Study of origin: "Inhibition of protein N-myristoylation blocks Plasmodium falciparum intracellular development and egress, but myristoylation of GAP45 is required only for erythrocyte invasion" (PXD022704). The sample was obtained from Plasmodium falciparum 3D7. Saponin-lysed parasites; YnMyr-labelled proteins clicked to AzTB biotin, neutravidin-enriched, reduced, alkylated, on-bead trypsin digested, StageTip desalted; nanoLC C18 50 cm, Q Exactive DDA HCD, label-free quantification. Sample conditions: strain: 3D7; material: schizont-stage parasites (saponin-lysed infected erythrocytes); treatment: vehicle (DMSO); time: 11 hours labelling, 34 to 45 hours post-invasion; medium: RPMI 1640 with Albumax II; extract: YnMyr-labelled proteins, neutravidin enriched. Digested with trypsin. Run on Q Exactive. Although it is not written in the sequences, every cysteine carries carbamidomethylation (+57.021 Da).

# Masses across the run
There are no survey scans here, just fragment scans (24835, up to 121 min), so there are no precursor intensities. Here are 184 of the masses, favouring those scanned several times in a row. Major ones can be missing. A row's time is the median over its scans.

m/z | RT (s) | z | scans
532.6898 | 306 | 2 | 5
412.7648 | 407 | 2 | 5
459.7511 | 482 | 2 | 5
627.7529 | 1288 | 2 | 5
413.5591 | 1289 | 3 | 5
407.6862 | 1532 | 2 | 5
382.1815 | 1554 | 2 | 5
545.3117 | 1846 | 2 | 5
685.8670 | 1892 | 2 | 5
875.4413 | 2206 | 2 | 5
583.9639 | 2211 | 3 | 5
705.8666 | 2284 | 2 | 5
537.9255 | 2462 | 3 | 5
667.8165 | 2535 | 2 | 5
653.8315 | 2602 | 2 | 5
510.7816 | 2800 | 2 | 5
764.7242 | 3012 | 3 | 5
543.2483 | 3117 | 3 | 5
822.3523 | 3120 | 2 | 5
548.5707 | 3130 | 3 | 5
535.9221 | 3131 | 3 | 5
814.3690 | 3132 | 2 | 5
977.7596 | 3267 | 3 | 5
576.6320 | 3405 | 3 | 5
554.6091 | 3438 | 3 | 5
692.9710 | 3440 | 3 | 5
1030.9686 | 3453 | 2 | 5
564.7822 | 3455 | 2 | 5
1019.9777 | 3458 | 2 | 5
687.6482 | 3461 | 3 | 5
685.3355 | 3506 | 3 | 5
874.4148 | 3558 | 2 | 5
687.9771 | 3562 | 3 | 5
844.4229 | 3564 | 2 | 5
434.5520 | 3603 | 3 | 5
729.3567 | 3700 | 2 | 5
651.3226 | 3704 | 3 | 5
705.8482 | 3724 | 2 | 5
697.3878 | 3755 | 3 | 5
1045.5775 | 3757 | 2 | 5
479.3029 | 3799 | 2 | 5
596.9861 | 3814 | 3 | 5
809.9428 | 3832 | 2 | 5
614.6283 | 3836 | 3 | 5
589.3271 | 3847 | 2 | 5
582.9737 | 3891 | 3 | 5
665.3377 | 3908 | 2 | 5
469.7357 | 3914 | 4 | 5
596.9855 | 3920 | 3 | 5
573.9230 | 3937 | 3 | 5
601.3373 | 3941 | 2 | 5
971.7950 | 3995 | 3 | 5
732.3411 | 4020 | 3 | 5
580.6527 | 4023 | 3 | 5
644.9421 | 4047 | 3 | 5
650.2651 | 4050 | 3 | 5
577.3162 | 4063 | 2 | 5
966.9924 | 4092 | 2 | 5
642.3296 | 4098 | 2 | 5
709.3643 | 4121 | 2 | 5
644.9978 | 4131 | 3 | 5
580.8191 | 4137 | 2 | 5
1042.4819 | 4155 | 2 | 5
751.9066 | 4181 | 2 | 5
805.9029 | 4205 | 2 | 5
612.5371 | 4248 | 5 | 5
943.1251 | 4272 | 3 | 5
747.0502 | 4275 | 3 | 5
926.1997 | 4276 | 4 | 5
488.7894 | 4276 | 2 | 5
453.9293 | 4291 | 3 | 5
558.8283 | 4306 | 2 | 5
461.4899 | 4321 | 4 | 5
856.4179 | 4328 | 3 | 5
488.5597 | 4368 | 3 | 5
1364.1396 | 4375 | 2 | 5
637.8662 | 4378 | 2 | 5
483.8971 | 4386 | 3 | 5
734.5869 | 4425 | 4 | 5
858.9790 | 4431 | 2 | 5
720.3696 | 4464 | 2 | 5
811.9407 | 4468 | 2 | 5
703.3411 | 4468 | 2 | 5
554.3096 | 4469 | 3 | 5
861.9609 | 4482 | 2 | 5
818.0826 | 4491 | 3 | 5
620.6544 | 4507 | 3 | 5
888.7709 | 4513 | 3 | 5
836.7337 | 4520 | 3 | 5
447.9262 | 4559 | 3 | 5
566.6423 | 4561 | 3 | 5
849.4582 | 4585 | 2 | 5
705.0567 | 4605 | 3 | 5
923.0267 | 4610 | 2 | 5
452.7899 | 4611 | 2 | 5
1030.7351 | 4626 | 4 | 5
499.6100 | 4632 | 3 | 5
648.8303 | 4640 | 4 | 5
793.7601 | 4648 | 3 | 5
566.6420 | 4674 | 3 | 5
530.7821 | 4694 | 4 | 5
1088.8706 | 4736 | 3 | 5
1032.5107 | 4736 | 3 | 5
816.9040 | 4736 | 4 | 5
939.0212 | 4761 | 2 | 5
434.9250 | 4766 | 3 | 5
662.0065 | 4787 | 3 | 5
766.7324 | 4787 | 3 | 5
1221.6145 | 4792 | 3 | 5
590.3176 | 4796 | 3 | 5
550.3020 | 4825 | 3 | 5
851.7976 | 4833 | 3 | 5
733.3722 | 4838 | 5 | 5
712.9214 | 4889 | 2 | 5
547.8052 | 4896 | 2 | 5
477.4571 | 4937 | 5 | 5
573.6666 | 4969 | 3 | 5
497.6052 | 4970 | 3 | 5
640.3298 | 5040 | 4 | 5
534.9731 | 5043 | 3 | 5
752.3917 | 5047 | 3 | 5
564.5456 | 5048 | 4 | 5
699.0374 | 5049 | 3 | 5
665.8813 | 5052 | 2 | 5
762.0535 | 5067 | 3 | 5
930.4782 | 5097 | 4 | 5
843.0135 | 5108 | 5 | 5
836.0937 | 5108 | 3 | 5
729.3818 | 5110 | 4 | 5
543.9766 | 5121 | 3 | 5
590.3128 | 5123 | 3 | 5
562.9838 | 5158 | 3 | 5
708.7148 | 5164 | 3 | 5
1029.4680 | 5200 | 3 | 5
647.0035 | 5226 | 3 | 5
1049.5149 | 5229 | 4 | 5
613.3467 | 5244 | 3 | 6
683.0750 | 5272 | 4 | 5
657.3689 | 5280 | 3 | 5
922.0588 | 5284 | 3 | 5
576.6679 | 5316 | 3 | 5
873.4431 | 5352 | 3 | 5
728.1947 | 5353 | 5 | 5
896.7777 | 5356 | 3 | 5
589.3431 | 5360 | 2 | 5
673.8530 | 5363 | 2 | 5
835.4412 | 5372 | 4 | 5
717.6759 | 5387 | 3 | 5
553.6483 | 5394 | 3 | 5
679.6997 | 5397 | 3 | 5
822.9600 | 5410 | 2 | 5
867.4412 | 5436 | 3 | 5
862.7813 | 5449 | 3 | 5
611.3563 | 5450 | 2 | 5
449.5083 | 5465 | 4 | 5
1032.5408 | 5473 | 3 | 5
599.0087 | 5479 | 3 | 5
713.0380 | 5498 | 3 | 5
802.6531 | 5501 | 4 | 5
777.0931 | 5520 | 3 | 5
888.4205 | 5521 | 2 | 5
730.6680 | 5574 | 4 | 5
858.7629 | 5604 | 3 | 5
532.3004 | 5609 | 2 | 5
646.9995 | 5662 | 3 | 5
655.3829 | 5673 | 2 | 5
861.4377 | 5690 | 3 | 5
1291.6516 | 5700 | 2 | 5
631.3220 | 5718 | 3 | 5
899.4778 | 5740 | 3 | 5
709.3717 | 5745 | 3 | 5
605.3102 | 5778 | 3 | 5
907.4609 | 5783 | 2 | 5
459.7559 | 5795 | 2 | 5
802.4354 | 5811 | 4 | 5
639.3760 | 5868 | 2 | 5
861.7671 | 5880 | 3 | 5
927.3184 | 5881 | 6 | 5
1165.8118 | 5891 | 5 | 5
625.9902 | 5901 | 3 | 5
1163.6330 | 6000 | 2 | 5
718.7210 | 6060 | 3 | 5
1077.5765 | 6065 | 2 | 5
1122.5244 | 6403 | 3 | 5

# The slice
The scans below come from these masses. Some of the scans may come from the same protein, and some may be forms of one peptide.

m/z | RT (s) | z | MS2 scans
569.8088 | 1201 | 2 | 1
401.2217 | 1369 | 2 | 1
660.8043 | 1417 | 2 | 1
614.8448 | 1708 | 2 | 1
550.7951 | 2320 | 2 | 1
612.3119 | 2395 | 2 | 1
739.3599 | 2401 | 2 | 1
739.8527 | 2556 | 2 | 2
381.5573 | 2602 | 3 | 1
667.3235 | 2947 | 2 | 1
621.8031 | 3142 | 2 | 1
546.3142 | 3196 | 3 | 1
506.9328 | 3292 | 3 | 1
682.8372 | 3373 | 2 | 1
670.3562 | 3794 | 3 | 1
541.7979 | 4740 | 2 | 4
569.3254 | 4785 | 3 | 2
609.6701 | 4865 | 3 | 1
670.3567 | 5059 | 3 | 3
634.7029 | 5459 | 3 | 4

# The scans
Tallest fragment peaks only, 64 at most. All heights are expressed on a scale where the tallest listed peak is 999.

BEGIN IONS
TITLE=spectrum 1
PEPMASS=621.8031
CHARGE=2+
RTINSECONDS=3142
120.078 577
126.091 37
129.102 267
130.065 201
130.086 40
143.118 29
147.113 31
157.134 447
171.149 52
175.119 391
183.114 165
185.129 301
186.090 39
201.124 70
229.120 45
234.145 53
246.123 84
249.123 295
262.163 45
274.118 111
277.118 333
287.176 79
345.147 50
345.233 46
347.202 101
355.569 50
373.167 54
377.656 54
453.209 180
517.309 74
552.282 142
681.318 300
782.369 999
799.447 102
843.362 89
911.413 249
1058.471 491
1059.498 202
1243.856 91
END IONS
Peptide: ALFETEVYDR (near certain, 99%)
Assigned peaks: a2 = 157.134 | y1 = 175.119 | b2 = 185.129 | int. EV-28 = 201.124 | int. EV = 229.120 | int. FE-28 = 249.123 | int. FE = 277.118 | y3 = 453.209 | y4 = 552.282 | y5 = 681.318 | y6 = 782.369 | y7 = 911.413 | y8 = 1058.471

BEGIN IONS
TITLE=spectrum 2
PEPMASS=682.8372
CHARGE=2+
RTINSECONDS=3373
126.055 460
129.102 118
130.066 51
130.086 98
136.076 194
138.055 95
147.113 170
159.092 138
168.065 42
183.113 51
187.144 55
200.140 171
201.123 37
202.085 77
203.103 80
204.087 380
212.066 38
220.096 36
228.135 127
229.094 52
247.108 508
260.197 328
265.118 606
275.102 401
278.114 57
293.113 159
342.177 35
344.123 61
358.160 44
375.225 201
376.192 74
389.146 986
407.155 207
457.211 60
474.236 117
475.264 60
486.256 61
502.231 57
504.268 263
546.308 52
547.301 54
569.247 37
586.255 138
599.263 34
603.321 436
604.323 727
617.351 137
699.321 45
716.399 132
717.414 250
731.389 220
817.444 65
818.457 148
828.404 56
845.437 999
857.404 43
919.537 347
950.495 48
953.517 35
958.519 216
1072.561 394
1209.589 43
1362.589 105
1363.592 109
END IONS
Peptide: EYNINNLEDLK (near certain, 99%)
Assigned peaks: y1-18 = 129.102 | y1-17 = 130.086 | Imm-Y = 136.076 | y1 = 147.113 | int. NI-28 = 200.140 | int. NI = 228.135 | int. NN = 229.094 | y2 = 260.197 | a2 = 265.118 | b2-18 = 275.102 | int. YN = 278.114 | b2 = 293.113 | int. NIN = 342.177 | int. LED = 358.160 | y3 = 375.225 | b3-18 = 389.146 | b3 = 407.155 | y4-18 = 486.256 | b4-18 = 502.231 | y4 = 504.268 | y5 = 617.351 | y6 = 731.389 | y7-17 = 828.404 | y7 = 845.437 | y8 = 958.519 | y9 = 1072.561

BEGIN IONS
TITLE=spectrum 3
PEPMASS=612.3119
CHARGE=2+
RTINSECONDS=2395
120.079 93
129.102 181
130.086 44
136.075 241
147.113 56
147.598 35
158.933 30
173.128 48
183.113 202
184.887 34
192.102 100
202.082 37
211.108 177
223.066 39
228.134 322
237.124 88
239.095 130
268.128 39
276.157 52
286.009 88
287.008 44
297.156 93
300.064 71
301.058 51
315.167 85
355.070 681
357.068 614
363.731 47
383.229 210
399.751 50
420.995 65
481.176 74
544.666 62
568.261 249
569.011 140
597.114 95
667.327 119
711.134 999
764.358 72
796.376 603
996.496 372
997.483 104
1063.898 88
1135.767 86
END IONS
Peptide: LNSIEVYEEK (near certain, 99%)
Assigned peaks: y1-18 = 129.102 | y1-17 = 130.086 | Imm-Y = 136.075 | y1 = 147.113 | b2-17 = 211.108 | b2 = 228.134 | y2 = 276.157 | b3-18 = 297.156 | b3 = 315.167 | y4 = 568.261 | y5 = 667.327 | y6 = 796.376 | y8 = 996.496

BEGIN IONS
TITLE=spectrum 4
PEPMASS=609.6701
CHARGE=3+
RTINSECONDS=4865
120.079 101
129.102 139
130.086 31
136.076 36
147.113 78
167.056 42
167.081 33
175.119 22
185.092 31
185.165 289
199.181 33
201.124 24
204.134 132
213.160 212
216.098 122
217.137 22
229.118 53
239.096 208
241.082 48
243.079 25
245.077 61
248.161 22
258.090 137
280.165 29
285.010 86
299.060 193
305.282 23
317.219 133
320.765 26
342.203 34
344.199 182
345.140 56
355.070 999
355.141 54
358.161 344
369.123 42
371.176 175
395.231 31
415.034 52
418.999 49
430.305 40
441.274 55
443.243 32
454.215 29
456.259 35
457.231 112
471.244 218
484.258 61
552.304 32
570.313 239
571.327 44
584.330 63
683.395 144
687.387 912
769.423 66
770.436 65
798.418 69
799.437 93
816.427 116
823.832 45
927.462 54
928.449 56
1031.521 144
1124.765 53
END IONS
Peptide: VIIDEIISQEPCILGK (near certain, 99%)
Assigned peaks: y1-18 = 129.102 | y1-17 = 130.086 | y1 = 147.113 | a2 = 185.165 | y2 = 204.134 | b2 = 213.160 | y3 = 317.219 | int. IID = 342.203 | y6^2 = 344.199 | int. SQE = 345.140 | int. IDE = 358.161 | int. PCI = 371.176 | y4 = 430.305 | b4 = 441.274 | int. IIDE = 471.244 | int. PCIL = 484.258 | b5-18 = 552.304 | b5 = 570.313 | b6 = 683.395 | y6 = 687.387 | y7-18 = 798.418 | y7 = 816.427 | y8-17 = 927.462 | y9 = 1031.521

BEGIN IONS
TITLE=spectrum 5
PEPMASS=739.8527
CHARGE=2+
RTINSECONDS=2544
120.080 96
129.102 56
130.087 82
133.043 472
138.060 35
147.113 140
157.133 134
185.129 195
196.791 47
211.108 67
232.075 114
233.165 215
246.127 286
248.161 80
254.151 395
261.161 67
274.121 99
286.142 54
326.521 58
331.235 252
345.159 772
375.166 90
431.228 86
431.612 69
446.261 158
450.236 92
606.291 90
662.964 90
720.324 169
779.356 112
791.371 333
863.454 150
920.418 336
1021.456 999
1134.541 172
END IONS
Peptide: IACLTEANCN(deam)ALK (near certain, 98%)
Assigned peaks: y1-18 = 129.102 | y1-17 = 130.087 | Imm-C(cam) = 133.043 | y1 = 147.113 | a2 = 157.133 | b2 = 185.129 | int. AC = 232.075 | int. CL-28 = 246.127 | int. CL = 274.121 | y3 = 331.235 | b3 = 345.159 | y4 = 446.261 | y5 = 606.291 | y6 = 720.324 | y7 = 791.371 | y8 = 920.418 | y9 = 1021.456 | y10 = 1134.541

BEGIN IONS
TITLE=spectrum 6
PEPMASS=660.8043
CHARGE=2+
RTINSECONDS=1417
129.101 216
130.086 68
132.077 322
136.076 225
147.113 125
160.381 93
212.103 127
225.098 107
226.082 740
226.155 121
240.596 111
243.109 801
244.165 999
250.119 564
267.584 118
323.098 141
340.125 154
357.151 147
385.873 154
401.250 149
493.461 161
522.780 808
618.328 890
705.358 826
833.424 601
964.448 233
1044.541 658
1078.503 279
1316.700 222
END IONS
Peptide: NQNMQSPNYPK (near certain, 99%)
Assigned peaks: y1-18 = 129.101 | y1-17 = 130.086 | Imm-Y = 136.076 | y1 = 147.113 | int. PN = 212.103 | b2-18 = 225.098 | b2-17 = 226.082 | y2-18 = 226.155 | b2 = 243.109 | y2 = 244.165 | b3-17 = 340.125 | b3 = 357.151 | y5 = 618.328 | y6 = 705.358 | y7 = 833.424 | y8 = 964.448 | y9 = 1078.503

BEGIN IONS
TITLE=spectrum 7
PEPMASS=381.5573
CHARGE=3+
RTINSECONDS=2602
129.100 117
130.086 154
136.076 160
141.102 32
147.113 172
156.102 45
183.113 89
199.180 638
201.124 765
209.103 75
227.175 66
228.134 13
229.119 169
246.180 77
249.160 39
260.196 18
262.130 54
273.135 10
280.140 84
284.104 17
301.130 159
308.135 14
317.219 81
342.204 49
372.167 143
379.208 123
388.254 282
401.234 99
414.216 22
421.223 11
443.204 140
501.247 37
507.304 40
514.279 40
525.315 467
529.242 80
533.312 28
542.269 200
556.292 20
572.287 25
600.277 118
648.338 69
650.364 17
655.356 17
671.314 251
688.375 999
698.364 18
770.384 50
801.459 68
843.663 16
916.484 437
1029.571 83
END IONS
Peptide: LIDIYHAAVK (near certain, 99%)
Assigned peaks: y1-17 = 130.086 | Imm-Y = 136.076 | y1 = 147.113 | a2 = 199.180 | int. ID-28 = 201.124 | int. HA = 209.103 | b2 = 227.175 | int. ID = 229.119 | y2 = 246.180 | int. YH-28 = 273.135 | int. HAA = 280.140 | int. YH = 301.130 | y3 = 317.219 | b3 = 342.204 | int. YHA = 372.167 | int. HAAV = 379.208 | y4 = 388.254 | y7^2 = 401.234 | int. IYH = 414.216 | int. YHAA = 443.204 | y5 = 525.315 | int. DIYH = 529.242 | y6 = 688.375 | y7 = 801.459 | y8 = 916.484 | y9 = 1029.571

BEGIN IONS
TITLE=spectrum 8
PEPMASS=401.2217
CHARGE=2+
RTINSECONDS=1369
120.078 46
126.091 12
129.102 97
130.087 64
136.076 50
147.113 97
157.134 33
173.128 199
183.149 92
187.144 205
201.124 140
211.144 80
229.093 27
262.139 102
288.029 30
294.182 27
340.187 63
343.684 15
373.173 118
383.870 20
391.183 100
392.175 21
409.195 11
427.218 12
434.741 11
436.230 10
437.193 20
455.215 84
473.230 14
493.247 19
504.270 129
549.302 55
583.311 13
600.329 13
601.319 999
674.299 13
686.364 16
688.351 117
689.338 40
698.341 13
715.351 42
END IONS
Peptide: ISPIEDK (near certain, 99%)
Assigned peaks: y1-18 = 129.102 | y1-17 = 130.087 | y1 = 147.113 | a2 = 173.128 | int. PI-28 = 183.149 | b2 = 201.124 | int. PI = 211.144 | y2 = 262.139 | int. PIE = 340.187 | y3-18 = 373.173 | y3 = 391.183 | int. SPIE = 427.218 | int. PIED = 455.215 | y4 = 504.270 | y5-18 = 583.311 | y5 = 601.319 | y6 = 688.351

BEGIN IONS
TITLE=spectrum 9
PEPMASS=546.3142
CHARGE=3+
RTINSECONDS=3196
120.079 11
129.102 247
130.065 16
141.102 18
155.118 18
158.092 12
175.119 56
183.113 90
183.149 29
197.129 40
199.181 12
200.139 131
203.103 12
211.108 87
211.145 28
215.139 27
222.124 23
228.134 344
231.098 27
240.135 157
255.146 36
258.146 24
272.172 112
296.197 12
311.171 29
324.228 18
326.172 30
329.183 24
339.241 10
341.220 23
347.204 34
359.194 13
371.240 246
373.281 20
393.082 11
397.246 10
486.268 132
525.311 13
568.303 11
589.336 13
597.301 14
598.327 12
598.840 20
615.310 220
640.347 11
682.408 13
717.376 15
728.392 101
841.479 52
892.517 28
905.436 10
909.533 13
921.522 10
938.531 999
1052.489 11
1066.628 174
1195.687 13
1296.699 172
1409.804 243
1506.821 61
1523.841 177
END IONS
Peptide: INLTEKPLIEDVPR (near certain, 99%)
Assigned peaks: y1-17 = 158.092 | y1 = 175.119 | int. PL-28 = 183.149 | int. VP = 197.129 | a2 = 200.139 | int. TE-28 = 203.103 | b2-17 = 211.108 | int. PL = 211.145 | int. LT = 215.139 | b2 = 228.134 | int. TE = 231.098 | int. EK-18 = 240.135 | y2-17 = 255.146 | int. EK = 258.146 | y2 = 272.172 | int. NLT-18 = 311.171 | int. PLI = 324.228 | int. NLT = 329.183 | int. KPL = 339.241 | b3 = 341.220 | int. TEK = 359.194 | y3 = 371.240 | y4 = 486.268 | y9-17^2 = 525.311 | y10-18^2 = 589.336 | y5-18 = 597.301 | y5 = 615.310 | y11-17^2 = 640.347 | y6 = 728.392 | y7 = 841.479 | b8-17 = 892.517 | b8 = 909.533 | y8 = 938.531 | y9 = 1066.628 | y12 = 1409.804 | y13-17 = 1506.821 | y13 = 1523.841

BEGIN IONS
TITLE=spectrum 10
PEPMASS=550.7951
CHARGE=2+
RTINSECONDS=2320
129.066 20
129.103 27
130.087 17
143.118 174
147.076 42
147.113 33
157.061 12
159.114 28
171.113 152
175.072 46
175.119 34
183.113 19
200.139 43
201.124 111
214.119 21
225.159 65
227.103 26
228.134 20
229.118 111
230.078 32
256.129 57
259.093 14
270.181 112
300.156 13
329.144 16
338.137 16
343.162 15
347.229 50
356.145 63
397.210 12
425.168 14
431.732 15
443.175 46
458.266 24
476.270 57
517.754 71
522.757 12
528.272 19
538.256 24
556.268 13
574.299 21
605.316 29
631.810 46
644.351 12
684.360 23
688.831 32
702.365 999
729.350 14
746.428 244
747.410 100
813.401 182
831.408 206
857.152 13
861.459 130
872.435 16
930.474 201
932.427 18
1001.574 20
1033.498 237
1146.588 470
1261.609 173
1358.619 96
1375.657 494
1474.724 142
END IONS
Peptide: GLVEPEESLK (near certain, 99%)
Assigned peaks: y1-18 = 129.103 | y1-17 = 130.087 | a2 = 143.118 | y1 = 147.113 | b2 = 171.113 | int. SL-18 = 183.113 | int. SL = 201.124 | int. EP = 227.103 | int. VE = 229.118 | int. EE = 259.093 | b3 = 270.181 | int. EPE-18 = 338.137 | y3 = 347.229 | int. EPE = 356.145 | int. PEES = 443.175 | y4-18 = 458.266 | y4 = 476.270 | y5 = 605.316 | y6-18 = 684.360 | y6 = 702.365 | y7-18 = 813.401 | y7 = 831.408 | y8 = 930.474

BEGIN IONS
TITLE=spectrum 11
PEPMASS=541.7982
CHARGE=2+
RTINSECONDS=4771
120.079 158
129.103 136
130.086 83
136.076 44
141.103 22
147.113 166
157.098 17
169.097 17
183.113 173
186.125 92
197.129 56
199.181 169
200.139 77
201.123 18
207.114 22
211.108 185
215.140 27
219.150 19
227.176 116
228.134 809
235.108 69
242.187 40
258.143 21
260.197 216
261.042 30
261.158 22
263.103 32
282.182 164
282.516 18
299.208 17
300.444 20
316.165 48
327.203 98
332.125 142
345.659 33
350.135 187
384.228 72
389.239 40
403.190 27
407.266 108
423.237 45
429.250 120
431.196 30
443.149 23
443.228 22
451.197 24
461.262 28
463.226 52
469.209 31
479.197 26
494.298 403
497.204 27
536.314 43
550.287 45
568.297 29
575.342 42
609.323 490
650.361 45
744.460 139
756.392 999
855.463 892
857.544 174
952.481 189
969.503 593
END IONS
Peptide: INVFDSFLK (near certain, 99%)
Assigned peaks: Imm-F = 120.079 | y1-18 = 129.103 | y1-17 = 130.086 | y1 = 147.113 | a2 = 200.139 | int. SF-28 = 207.114 | b2-17 = 211.108 | b2 = 228.134 | int. SF = 235.108 | y2-18 = 242.187 | y2 = 260.197 | int. FL = 261.158 | int. FD = 263.103 | a3 = 299.208 | b3 = 327.203 | int. FDS-18 = 332.125 | int. FDS = 350.135 | y3 = 407.266 | y4 = 494.298 | int. FDSF = 497.204 | y5 = 609.323 | y6 = 756.392 | y7 = 855.463 | y8-17 = 952.481 | y8 = 969.503

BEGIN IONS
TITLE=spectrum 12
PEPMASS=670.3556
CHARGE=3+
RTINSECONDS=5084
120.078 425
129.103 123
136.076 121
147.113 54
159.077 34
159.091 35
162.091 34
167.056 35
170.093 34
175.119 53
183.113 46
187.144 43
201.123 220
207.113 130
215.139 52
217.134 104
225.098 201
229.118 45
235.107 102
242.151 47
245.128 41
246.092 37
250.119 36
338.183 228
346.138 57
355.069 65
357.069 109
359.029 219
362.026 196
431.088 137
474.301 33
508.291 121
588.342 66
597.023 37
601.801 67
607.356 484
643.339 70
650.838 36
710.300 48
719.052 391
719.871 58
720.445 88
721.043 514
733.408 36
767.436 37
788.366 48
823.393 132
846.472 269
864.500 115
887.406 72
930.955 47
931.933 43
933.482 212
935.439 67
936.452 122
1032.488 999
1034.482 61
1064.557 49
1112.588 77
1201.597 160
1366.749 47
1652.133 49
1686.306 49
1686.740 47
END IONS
Peptide: SHIIGVISGIPFNFNEHK (near certain, 99%)
Assigned peaks: Imm-F = 120.078 | y1-18 = 129.103 | y1 = 147.113 | int. IS-18 = 183.113 | int. IS = 201.123 | y3^2 = 207.113 | b4-18^2 = 217.134 | b2 = 225.098 | int. PF = 245.128 | b3 = 338.183 | b5 = 508.291 | y10^2 = 601.801 | b6 = 607.356 | b7 = 720.445 | b14-17^2 = 733.408 | y6 = 788.366 | b9-18 = 846.472 | b9 = 864.500 | y7 = 935.439 | y8 = 1032.488

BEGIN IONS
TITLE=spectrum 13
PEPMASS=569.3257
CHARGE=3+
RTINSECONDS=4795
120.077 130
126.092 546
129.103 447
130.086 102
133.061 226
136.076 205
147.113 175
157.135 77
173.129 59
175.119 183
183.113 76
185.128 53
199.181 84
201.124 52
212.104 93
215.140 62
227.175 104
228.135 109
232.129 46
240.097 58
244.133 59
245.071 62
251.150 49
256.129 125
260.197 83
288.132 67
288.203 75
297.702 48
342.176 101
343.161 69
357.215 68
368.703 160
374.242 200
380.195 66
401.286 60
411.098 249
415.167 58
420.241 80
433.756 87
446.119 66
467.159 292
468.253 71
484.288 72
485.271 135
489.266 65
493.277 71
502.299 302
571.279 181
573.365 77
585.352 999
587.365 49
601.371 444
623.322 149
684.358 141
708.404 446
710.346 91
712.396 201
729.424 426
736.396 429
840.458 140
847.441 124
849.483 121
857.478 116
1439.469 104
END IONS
Peptide: DKLHEILQQVQNLK (near certain, 99%)
Assigned peaks: y1-18 = 129.103 | y1-17 = 130.086 | y1 = 147.113 | b2 = 244.133 | y2 = 260.197 | int. VQN = 342.176 | b3 = 357.215 | b6^2 = 368.703 | y3 = 374.242 | int. LHE = 380.195 | y4-18 = 484.288 | y4-17 = 485.271 | b8^2 = 489.266 | int. LHEI = 493.277 | y4 = 502.299 | y5 = 601.371 | b5 = 623.322 | a6 = 708.404 | y6-17 = 712.396 | y6 = 729.424 | b6 = 736.396 | y7-17 = 840.458 | b7 = 849.483 | y7 = 857.478

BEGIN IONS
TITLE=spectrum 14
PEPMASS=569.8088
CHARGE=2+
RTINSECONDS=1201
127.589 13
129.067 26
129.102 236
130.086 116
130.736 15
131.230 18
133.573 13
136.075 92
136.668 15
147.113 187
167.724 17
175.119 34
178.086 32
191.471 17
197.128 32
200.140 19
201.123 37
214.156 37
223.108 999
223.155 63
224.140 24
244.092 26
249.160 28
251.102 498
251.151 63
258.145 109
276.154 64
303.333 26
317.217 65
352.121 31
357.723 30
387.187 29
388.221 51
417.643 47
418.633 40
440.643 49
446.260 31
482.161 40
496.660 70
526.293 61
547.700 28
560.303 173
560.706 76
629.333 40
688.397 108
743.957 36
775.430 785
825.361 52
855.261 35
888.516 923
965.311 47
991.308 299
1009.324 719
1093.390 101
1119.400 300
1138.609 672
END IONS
Peptide: SYISKNEGLK (near certain, 99%)
Assigned peaks: y1-18 = 129.102 | y1-17 = 130.086 | Imm-Y = 136.075 | y1 = 147.113 | int. IS = 201.123 | a2 = 223.108 | int. NE = 244.092 | b2 = 251.102 | y3 = 317.217 | y7^2 = 388.221 | y4 = 446.260 | y9^2 = 526.293 | y5 = 560.303 | y6 = 688.397 | y7 = 775.430 | y8 = 888.516 | prec = 1138.609

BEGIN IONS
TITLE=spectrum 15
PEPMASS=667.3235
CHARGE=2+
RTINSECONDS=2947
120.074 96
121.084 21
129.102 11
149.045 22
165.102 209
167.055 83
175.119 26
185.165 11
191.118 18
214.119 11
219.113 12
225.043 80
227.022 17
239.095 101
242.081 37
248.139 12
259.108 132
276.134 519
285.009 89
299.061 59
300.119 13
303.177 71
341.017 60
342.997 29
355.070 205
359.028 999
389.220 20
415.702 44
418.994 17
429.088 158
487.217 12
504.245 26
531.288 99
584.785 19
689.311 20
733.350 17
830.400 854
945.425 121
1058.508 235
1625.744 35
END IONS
Peptide: FQIDPSDVEQR (near certain, 99%)
Assigned peaks: y1 = 175.119 | a2 = 248.139 | b2-17 = 259.108 | b2 = 276.134 | int. DPS = 300.119 | y2 = 303.177 | b3 = 389.220 | y7^2 = 415.702 | b4-17 = 487.217 | b4 = 504.245 | y4 = 531.288 | y10-18^2 = 584.785 | y6 = 733.350 | y7 = 830.400 | y8 = 945.425 | y9 = 1058.508

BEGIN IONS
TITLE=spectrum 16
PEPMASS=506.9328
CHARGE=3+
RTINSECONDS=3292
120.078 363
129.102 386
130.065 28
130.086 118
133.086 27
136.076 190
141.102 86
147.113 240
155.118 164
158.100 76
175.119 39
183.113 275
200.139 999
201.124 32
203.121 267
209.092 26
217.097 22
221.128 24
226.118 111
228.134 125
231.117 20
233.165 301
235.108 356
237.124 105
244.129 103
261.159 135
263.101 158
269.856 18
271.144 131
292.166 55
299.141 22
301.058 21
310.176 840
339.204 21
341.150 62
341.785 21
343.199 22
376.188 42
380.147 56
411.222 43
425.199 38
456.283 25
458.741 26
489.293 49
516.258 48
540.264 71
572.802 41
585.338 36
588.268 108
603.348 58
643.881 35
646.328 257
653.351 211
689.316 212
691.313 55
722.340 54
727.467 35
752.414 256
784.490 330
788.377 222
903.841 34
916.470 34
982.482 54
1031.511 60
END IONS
Peptide: NIFLDKVTYDYK (near certain, 99%)
Assigned peaks: Imm-F = 120.078 | y1-18 = 129.102 | y1-17 = 130.086 | Imm-Y = 136.076 | y1 = 147.113 | int. VT-18 = 183.113 | a2 = 200.139 | int. VT = 201.124 | b2 = 228.134 | int. IF-28 = 233.165 | int. DK = 244.129 | int. IF = 261.159 | y2-18 = 292.166 | y2 = 310.176 | int. DKV = 343.199 | int. FLD = 376.188 | int. TYD = 380.147 | y3 = 425.199 | int. LDKV = 456.283 | y7^2 = 458.741 | y8^2 = 516.258 | y9^2 = 572.802 | y4 = 588.268 | y10^2 = 646.328 | y5 = 689.316 | y6 = 788.377 | y7 = 916.470 | y8 = 1031.511

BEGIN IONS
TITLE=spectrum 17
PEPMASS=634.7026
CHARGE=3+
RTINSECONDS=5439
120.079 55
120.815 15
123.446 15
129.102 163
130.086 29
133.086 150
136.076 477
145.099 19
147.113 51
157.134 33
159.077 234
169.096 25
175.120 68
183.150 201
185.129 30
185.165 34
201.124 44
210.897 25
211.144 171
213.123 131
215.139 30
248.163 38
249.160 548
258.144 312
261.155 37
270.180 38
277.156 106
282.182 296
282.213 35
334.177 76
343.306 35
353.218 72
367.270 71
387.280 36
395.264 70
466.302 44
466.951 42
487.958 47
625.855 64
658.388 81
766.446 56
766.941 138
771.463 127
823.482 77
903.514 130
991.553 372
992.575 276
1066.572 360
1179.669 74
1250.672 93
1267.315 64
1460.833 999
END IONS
Peptide: TGVLAPLAIYAEIKDVTK (near certain, 99%)
Assigned peaks: y1-18 = 129.102 | y1-17 = 130.086 | Imm-Y = 136.076 | y1 = 147.113 | int. LA-28 = 157.134 | b2 = 159.077 | int. AP = 169.096 | int. PL-28 = 183.150 | int. LA = 185.129 | int. VT = 201.124 | int. PL = 211.144 | y2 = 248.163 | int. IY-28 = 249.160 | b3 = 258.144 | int. GVL = 270.180 | int. IY = 277.156 | int. LAP = 282.182 | b4-18 = 353.218 | int. LAPL = 395.264 | y11^2 = 625.855 | y14^2 = 766.446 | y8 = 903.514 | y9 = 1066.572 | y10 = 1179.669 | y13 = 1460.833

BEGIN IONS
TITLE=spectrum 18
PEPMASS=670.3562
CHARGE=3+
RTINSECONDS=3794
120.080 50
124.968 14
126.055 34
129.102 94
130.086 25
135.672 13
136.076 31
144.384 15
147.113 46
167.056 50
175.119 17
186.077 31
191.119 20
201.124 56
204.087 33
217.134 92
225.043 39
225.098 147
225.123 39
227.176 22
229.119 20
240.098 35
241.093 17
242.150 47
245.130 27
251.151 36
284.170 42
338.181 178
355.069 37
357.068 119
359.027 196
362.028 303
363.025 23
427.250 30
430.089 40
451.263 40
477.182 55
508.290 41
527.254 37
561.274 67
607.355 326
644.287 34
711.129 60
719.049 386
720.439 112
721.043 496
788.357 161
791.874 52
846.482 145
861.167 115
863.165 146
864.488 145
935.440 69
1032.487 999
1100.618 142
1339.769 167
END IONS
The same precursor as scan 12, but 21 min earlier. Shared peaks include that scan's b5, b6, b7, b9, y1, y6, y7 and y8.
Peptide: SHIIGVISGIPFNFNEHK (near certain, 99%)
Assigned peaks: Imm-F = 120.080 | y1-18 = 129.102 | y1-17 = 130.086 | y1 = 147.113 | int. IS = 201.124 | b4-18^2 = 217.134 | b2 = 225.098 | int. II = 227.176 | int. HI = 251.151 | y2 = 284.170 | b3 = 338.181 | b4 = 451.263 | b5 = 508.290 | y4 = 527.254 | b6 = 607.355 | b7 = 720.439 | y6 = 788.357 | b9-18 = 846.482 | b9 = 864.488 | y7 = 935.440 | y8 = 1032.487

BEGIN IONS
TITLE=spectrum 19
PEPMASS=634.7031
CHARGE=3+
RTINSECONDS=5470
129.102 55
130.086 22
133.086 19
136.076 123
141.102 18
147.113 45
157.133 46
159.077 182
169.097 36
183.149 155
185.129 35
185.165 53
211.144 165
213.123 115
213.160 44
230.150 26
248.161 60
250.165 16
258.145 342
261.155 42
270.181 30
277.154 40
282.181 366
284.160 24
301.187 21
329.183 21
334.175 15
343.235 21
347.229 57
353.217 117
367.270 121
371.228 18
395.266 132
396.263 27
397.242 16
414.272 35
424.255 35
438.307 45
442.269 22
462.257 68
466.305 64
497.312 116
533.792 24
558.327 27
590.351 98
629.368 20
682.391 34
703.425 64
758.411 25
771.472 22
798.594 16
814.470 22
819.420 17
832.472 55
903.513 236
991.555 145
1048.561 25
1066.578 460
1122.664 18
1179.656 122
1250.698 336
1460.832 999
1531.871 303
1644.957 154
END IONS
Same precursor as scan 17. Recurring here: scan 17's b2, b3, y1, y2, y8, y9, y10 and y13.
Peptide: TGVLAPLAIYAEIKDVTK (near certain, 99%)
Assigned peaks: y1-18 = 129.102 | y1-17 = 130.086 | Imm-Y = 136.076 | int. AP-28 = 141.102 | y1 = 147.113 | int. LA-28 = 157.133 | b2 = 159.077 | int. AP = 169.097 | int. PL-28 = 183.149 | int. LA = 185.129 | int. VL-28 = 185.165 | int. PL = 211.144 | int. VL = 213.160 | a3 = 230.150 | y2 = 248.161 | b3 = 258.145 | int. GVL = 270.181 | int. IY = 277.154 | int. LAP = 282.181 | a4 = 343.235 | y3 = 347.229 | b4-18 = 353.217 | b4 = 371.228 | int. LAPL = 395.266 | a5 = 414.272 | b5-18 = 424.255 | b5 = 442.269 | y4 = 462.257 | y9^2 = 533.792 | int. PLAIY = 558.327 | y5 = 590.351 | int. PLAIYA = 629.368 | y12^2 = 682.391 | y6 = 703.425 | y7-18 = 814.470 | y7 = 832.472 | y8 = 903.513 | y9-18 = 1048.561 | y9 = 1066.578 | y10 = 1179.656 | y11 = 1250.698 | y13 = 1460.832 | y14 = 1531.871 | y15 = 1644.957

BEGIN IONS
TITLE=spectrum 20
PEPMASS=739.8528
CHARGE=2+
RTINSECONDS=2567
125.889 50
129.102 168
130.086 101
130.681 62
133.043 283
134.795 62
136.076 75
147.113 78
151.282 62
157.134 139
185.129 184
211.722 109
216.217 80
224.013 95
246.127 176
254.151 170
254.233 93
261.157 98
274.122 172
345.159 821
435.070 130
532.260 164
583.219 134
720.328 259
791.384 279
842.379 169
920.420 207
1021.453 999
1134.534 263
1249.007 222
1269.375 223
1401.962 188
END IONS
Peptide: IACLTEANCN(deam)ALK (toss-up, 50%) or IACLTEAN(deam)CNALK (toss-up, 45%)
The peaks do not settle the modification site.
Assigned peaks under the best match: y1-18 = 129.102 | y1-17 = 130.086 | Imm-C(cam) = 133.043 | y1 = 147.113 | a2 = 157.134 | b2 = 185.129 | int. CL-28 = 246.127 | int. CL = 274.122 | b3 = 345.159 | y6 = 720.328 | y7 = 791.384 | y8 = 920.420 | y9 = 1021.453 | y10 = 1134.534

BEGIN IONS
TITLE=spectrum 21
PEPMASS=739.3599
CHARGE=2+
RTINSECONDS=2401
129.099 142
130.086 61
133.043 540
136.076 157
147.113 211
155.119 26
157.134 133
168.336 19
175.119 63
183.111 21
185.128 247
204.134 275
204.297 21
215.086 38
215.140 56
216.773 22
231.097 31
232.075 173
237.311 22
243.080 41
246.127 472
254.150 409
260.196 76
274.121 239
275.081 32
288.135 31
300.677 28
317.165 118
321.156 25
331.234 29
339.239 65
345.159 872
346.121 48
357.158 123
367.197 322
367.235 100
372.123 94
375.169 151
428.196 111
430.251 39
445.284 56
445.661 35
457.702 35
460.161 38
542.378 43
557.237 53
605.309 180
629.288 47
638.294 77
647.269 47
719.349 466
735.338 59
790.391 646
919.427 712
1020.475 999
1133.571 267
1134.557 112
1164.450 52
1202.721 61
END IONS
Against scan 5, this peptide measures about 0.99 Da lighter. Shared peaks include that scan's b2, b3, y1 and y3. Moved by the same mass: scan 5's y4 to 445.284, y5 to 605.309, y6 to 719.349, y7 to 790.391, y8 to 919.427.
Peptide: IACLTEANCNALK (near certain, 99%)
Assigned peaks: y1-17 = 130.086 | Imm-C(cam) = 133.043 | y1 = 147.113 | a2 = 157.134 | b2 = 185.128 | int. LT = 215.140 | int. TE = 231.097 | int. AC = 232.075 | int. CL-28 = 246.127 | y2 = 260.196 | int. CL = 274.121 | int. NC = 275.081 | a3 = 317.165 | y3 = 331.234 | b3 = 345.159 | int. ANC = 346.121 | int. CLT-18 = 357.158 | int. CLT = 375.169 | y4 = 445.284 | int. ANCN = 460.161 | y5 = 605.309 | y11-18^2 = 638.294 | y6 = 719.349 | y7 = 790.391 | y8 = 919.427 | y9 = 1020.475 | y10 = 1133.571

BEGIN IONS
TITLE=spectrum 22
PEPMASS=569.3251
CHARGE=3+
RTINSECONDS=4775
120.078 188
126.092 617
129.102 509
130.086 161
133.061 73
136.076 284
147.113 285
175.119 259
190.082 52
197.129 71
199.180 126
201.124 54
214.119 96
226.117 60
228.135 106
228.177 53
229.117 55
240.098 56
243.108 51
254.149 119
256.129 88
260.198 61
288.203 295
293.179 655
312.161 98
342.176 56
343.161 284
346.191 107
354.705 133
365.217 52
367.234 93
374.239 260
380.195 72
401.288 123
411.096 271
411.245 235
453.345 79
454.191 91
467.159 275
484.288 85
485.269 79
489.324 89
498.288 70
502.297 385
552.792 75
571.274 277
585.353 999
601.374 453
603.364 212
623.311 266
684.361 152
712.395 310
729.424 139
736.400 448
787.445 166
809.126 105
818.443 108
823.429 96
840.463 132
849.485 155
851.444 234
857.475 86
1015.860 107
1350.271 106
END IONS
The same precursor as scan 13 and at about the same time. Recurring here: scan 13's b7, y1, y2, y3, y4, y5, y6 and y7.
Peptide: DKLHEILQQVQNLK (near certain, 99%)
Assigned peaks: y1-18 = 129.102 | y1-17 = 130.086 | y1 = 147.113 | b2-18 = 226.117 | y2 = 260.198 | b5^2 = 312.161 | int. VQN = 342.176 | y6^2 = 365.217 | y3 = 374.239 | int. LHE = 380.195 | y4-18 = 484.288 | y4-17 = 485.269 | y4 = 502.297 | y5 = 601.374 | b5 = 623.311 | y6-17 = 712.395 | y6 = 729.424 | b6 = 736.400 | y7-17 = 840.463 | b7 = 849.485 | y7 = 857.475

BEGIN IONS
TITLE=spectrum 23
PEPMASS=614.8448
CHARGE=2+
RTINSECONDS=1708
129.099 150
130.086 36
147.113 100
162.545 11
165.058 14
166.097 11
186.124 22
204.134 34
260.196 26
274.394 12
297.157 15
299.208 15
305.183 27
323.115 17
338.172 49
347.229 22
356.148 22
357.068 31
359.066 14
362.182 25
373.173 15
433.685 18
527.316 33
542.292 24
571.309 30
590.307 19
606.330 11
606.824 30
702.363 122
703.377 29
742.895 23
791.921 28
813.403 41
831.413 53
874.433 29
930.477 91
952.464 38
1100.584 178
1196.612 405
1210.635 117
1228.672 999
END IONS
Compared with scan 10, the neutral mass is about 128.10 Da heavier. Shared peaks include scan 10's y1, y3, y6, y7 and y8. Shifted by that mass: that scan's b2 to 299.208 (b3 here).
Peptide: KGLVEPEESLK (near certain, 99%)
Assigned peaks: y1-17 = 130.086 | y1 = 147.113 | b2 = 186.124 | y2 = 260.196 | b3 = 299.208 | y3 = 347.229 | int. EPE = 356.148 | b5 = 527.316 | prec-17^2 = 606.330 | y6 = 702.363 | y7-18 = 813.403 | y7 = 831.413 | y8 = 930.477 | b9-17 = 952.464 | y10 = 1100.584 | prec = 1228.672

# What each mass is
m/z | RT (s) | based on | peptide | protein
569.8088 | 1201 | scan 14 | SYISKNEGLK | VFT protein (C6KSR6)
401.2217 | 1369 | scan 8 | ISPIEDK | Uncharacterized protein (Q8IE81)
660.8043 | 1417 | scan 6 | NQNMQSPNYPK | Uncharacterized protein (Q8IE81)
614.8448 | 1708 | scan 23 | KGLVEPEESLK | Uncharacterized protein (Q8IE81)
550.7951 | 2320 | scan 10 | GLVEPEESLK | Uncharacterized protein (Q8IE81)
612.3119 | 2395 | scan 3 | LNSIEVYEEK | Kelch protein K13 (Q8IDQ2)
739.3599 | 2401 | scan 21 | IACLTEANCNALK | VFT protein (C6KSR6)
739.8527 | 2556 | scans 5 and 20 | IACLTEANCN(deam)ALK | VFT protein (C6KSR6)
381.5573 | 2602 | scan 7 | LIDIYHAAVK | VFT protein (C6KSR6)
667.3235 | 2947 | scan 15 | FQIDPSDVEQR | Uncharacterized protein (Q8IE81)
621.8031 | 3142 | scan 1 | ALFETEVYDR | Kelch protein K13 (Q8IDQ2)
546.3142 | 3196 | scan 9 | INLTEKPLIEDVPR | Uncharacterized protein (Q8IE81)
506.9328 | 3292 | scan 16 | NIFLDKVTYDYK | VFT protein (C6KSR6)
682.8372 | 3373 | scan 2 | EYNINNLEDLK | VFT protein (C6KSR6)
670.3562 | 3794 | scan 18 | SHIIGVISGIPFNFNEHK | VFT protein (C6KSR6)
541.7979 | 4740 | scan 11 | INVFDSFLK | VFT protein (C6KSR6)
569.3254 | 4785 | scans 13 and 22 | DKLHEILQQVQNLK | Uncharacterized protein (Q8IE81)
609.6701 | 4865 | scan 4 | VIIDEIISQEPCILGK | Uncharacterized protein (Q8IE81)
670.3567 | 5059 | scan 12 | SHIIGVISGIPFNFNEHK | VFT protein (C6KSR6)
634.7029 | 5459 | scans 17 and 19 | TGVLAPLAIYAEIKDVTK | Uncharacterized protein (Q8IE81)

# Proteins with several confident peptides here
- Scans 1 and 3: 2 peptides of Kelch protein K13 (PF3D7_1343700, Q8IDQ2). These scans cover residues 504-513 and 598-607 of its 726 residues.
- Scans 2, 5, 7, 11, 12, 14, 16, 18, 20 and 21: 7 peptides of VFT protein (PF3D7_0606800, C6KSR6). These scans cover residues 34-43, 204-249 and 265-291 of its 299 residues.
- Scans 4, 6, 8, 9, 10, 13, 15, 17, 19, 22 and 23: 9 peptides of Uncharacterized protein (PF3D7_1323600, Q8IE81). These scans cover residues 116-129, 210-227, 242-275, 324-334 and 391-415 of its 418 residues.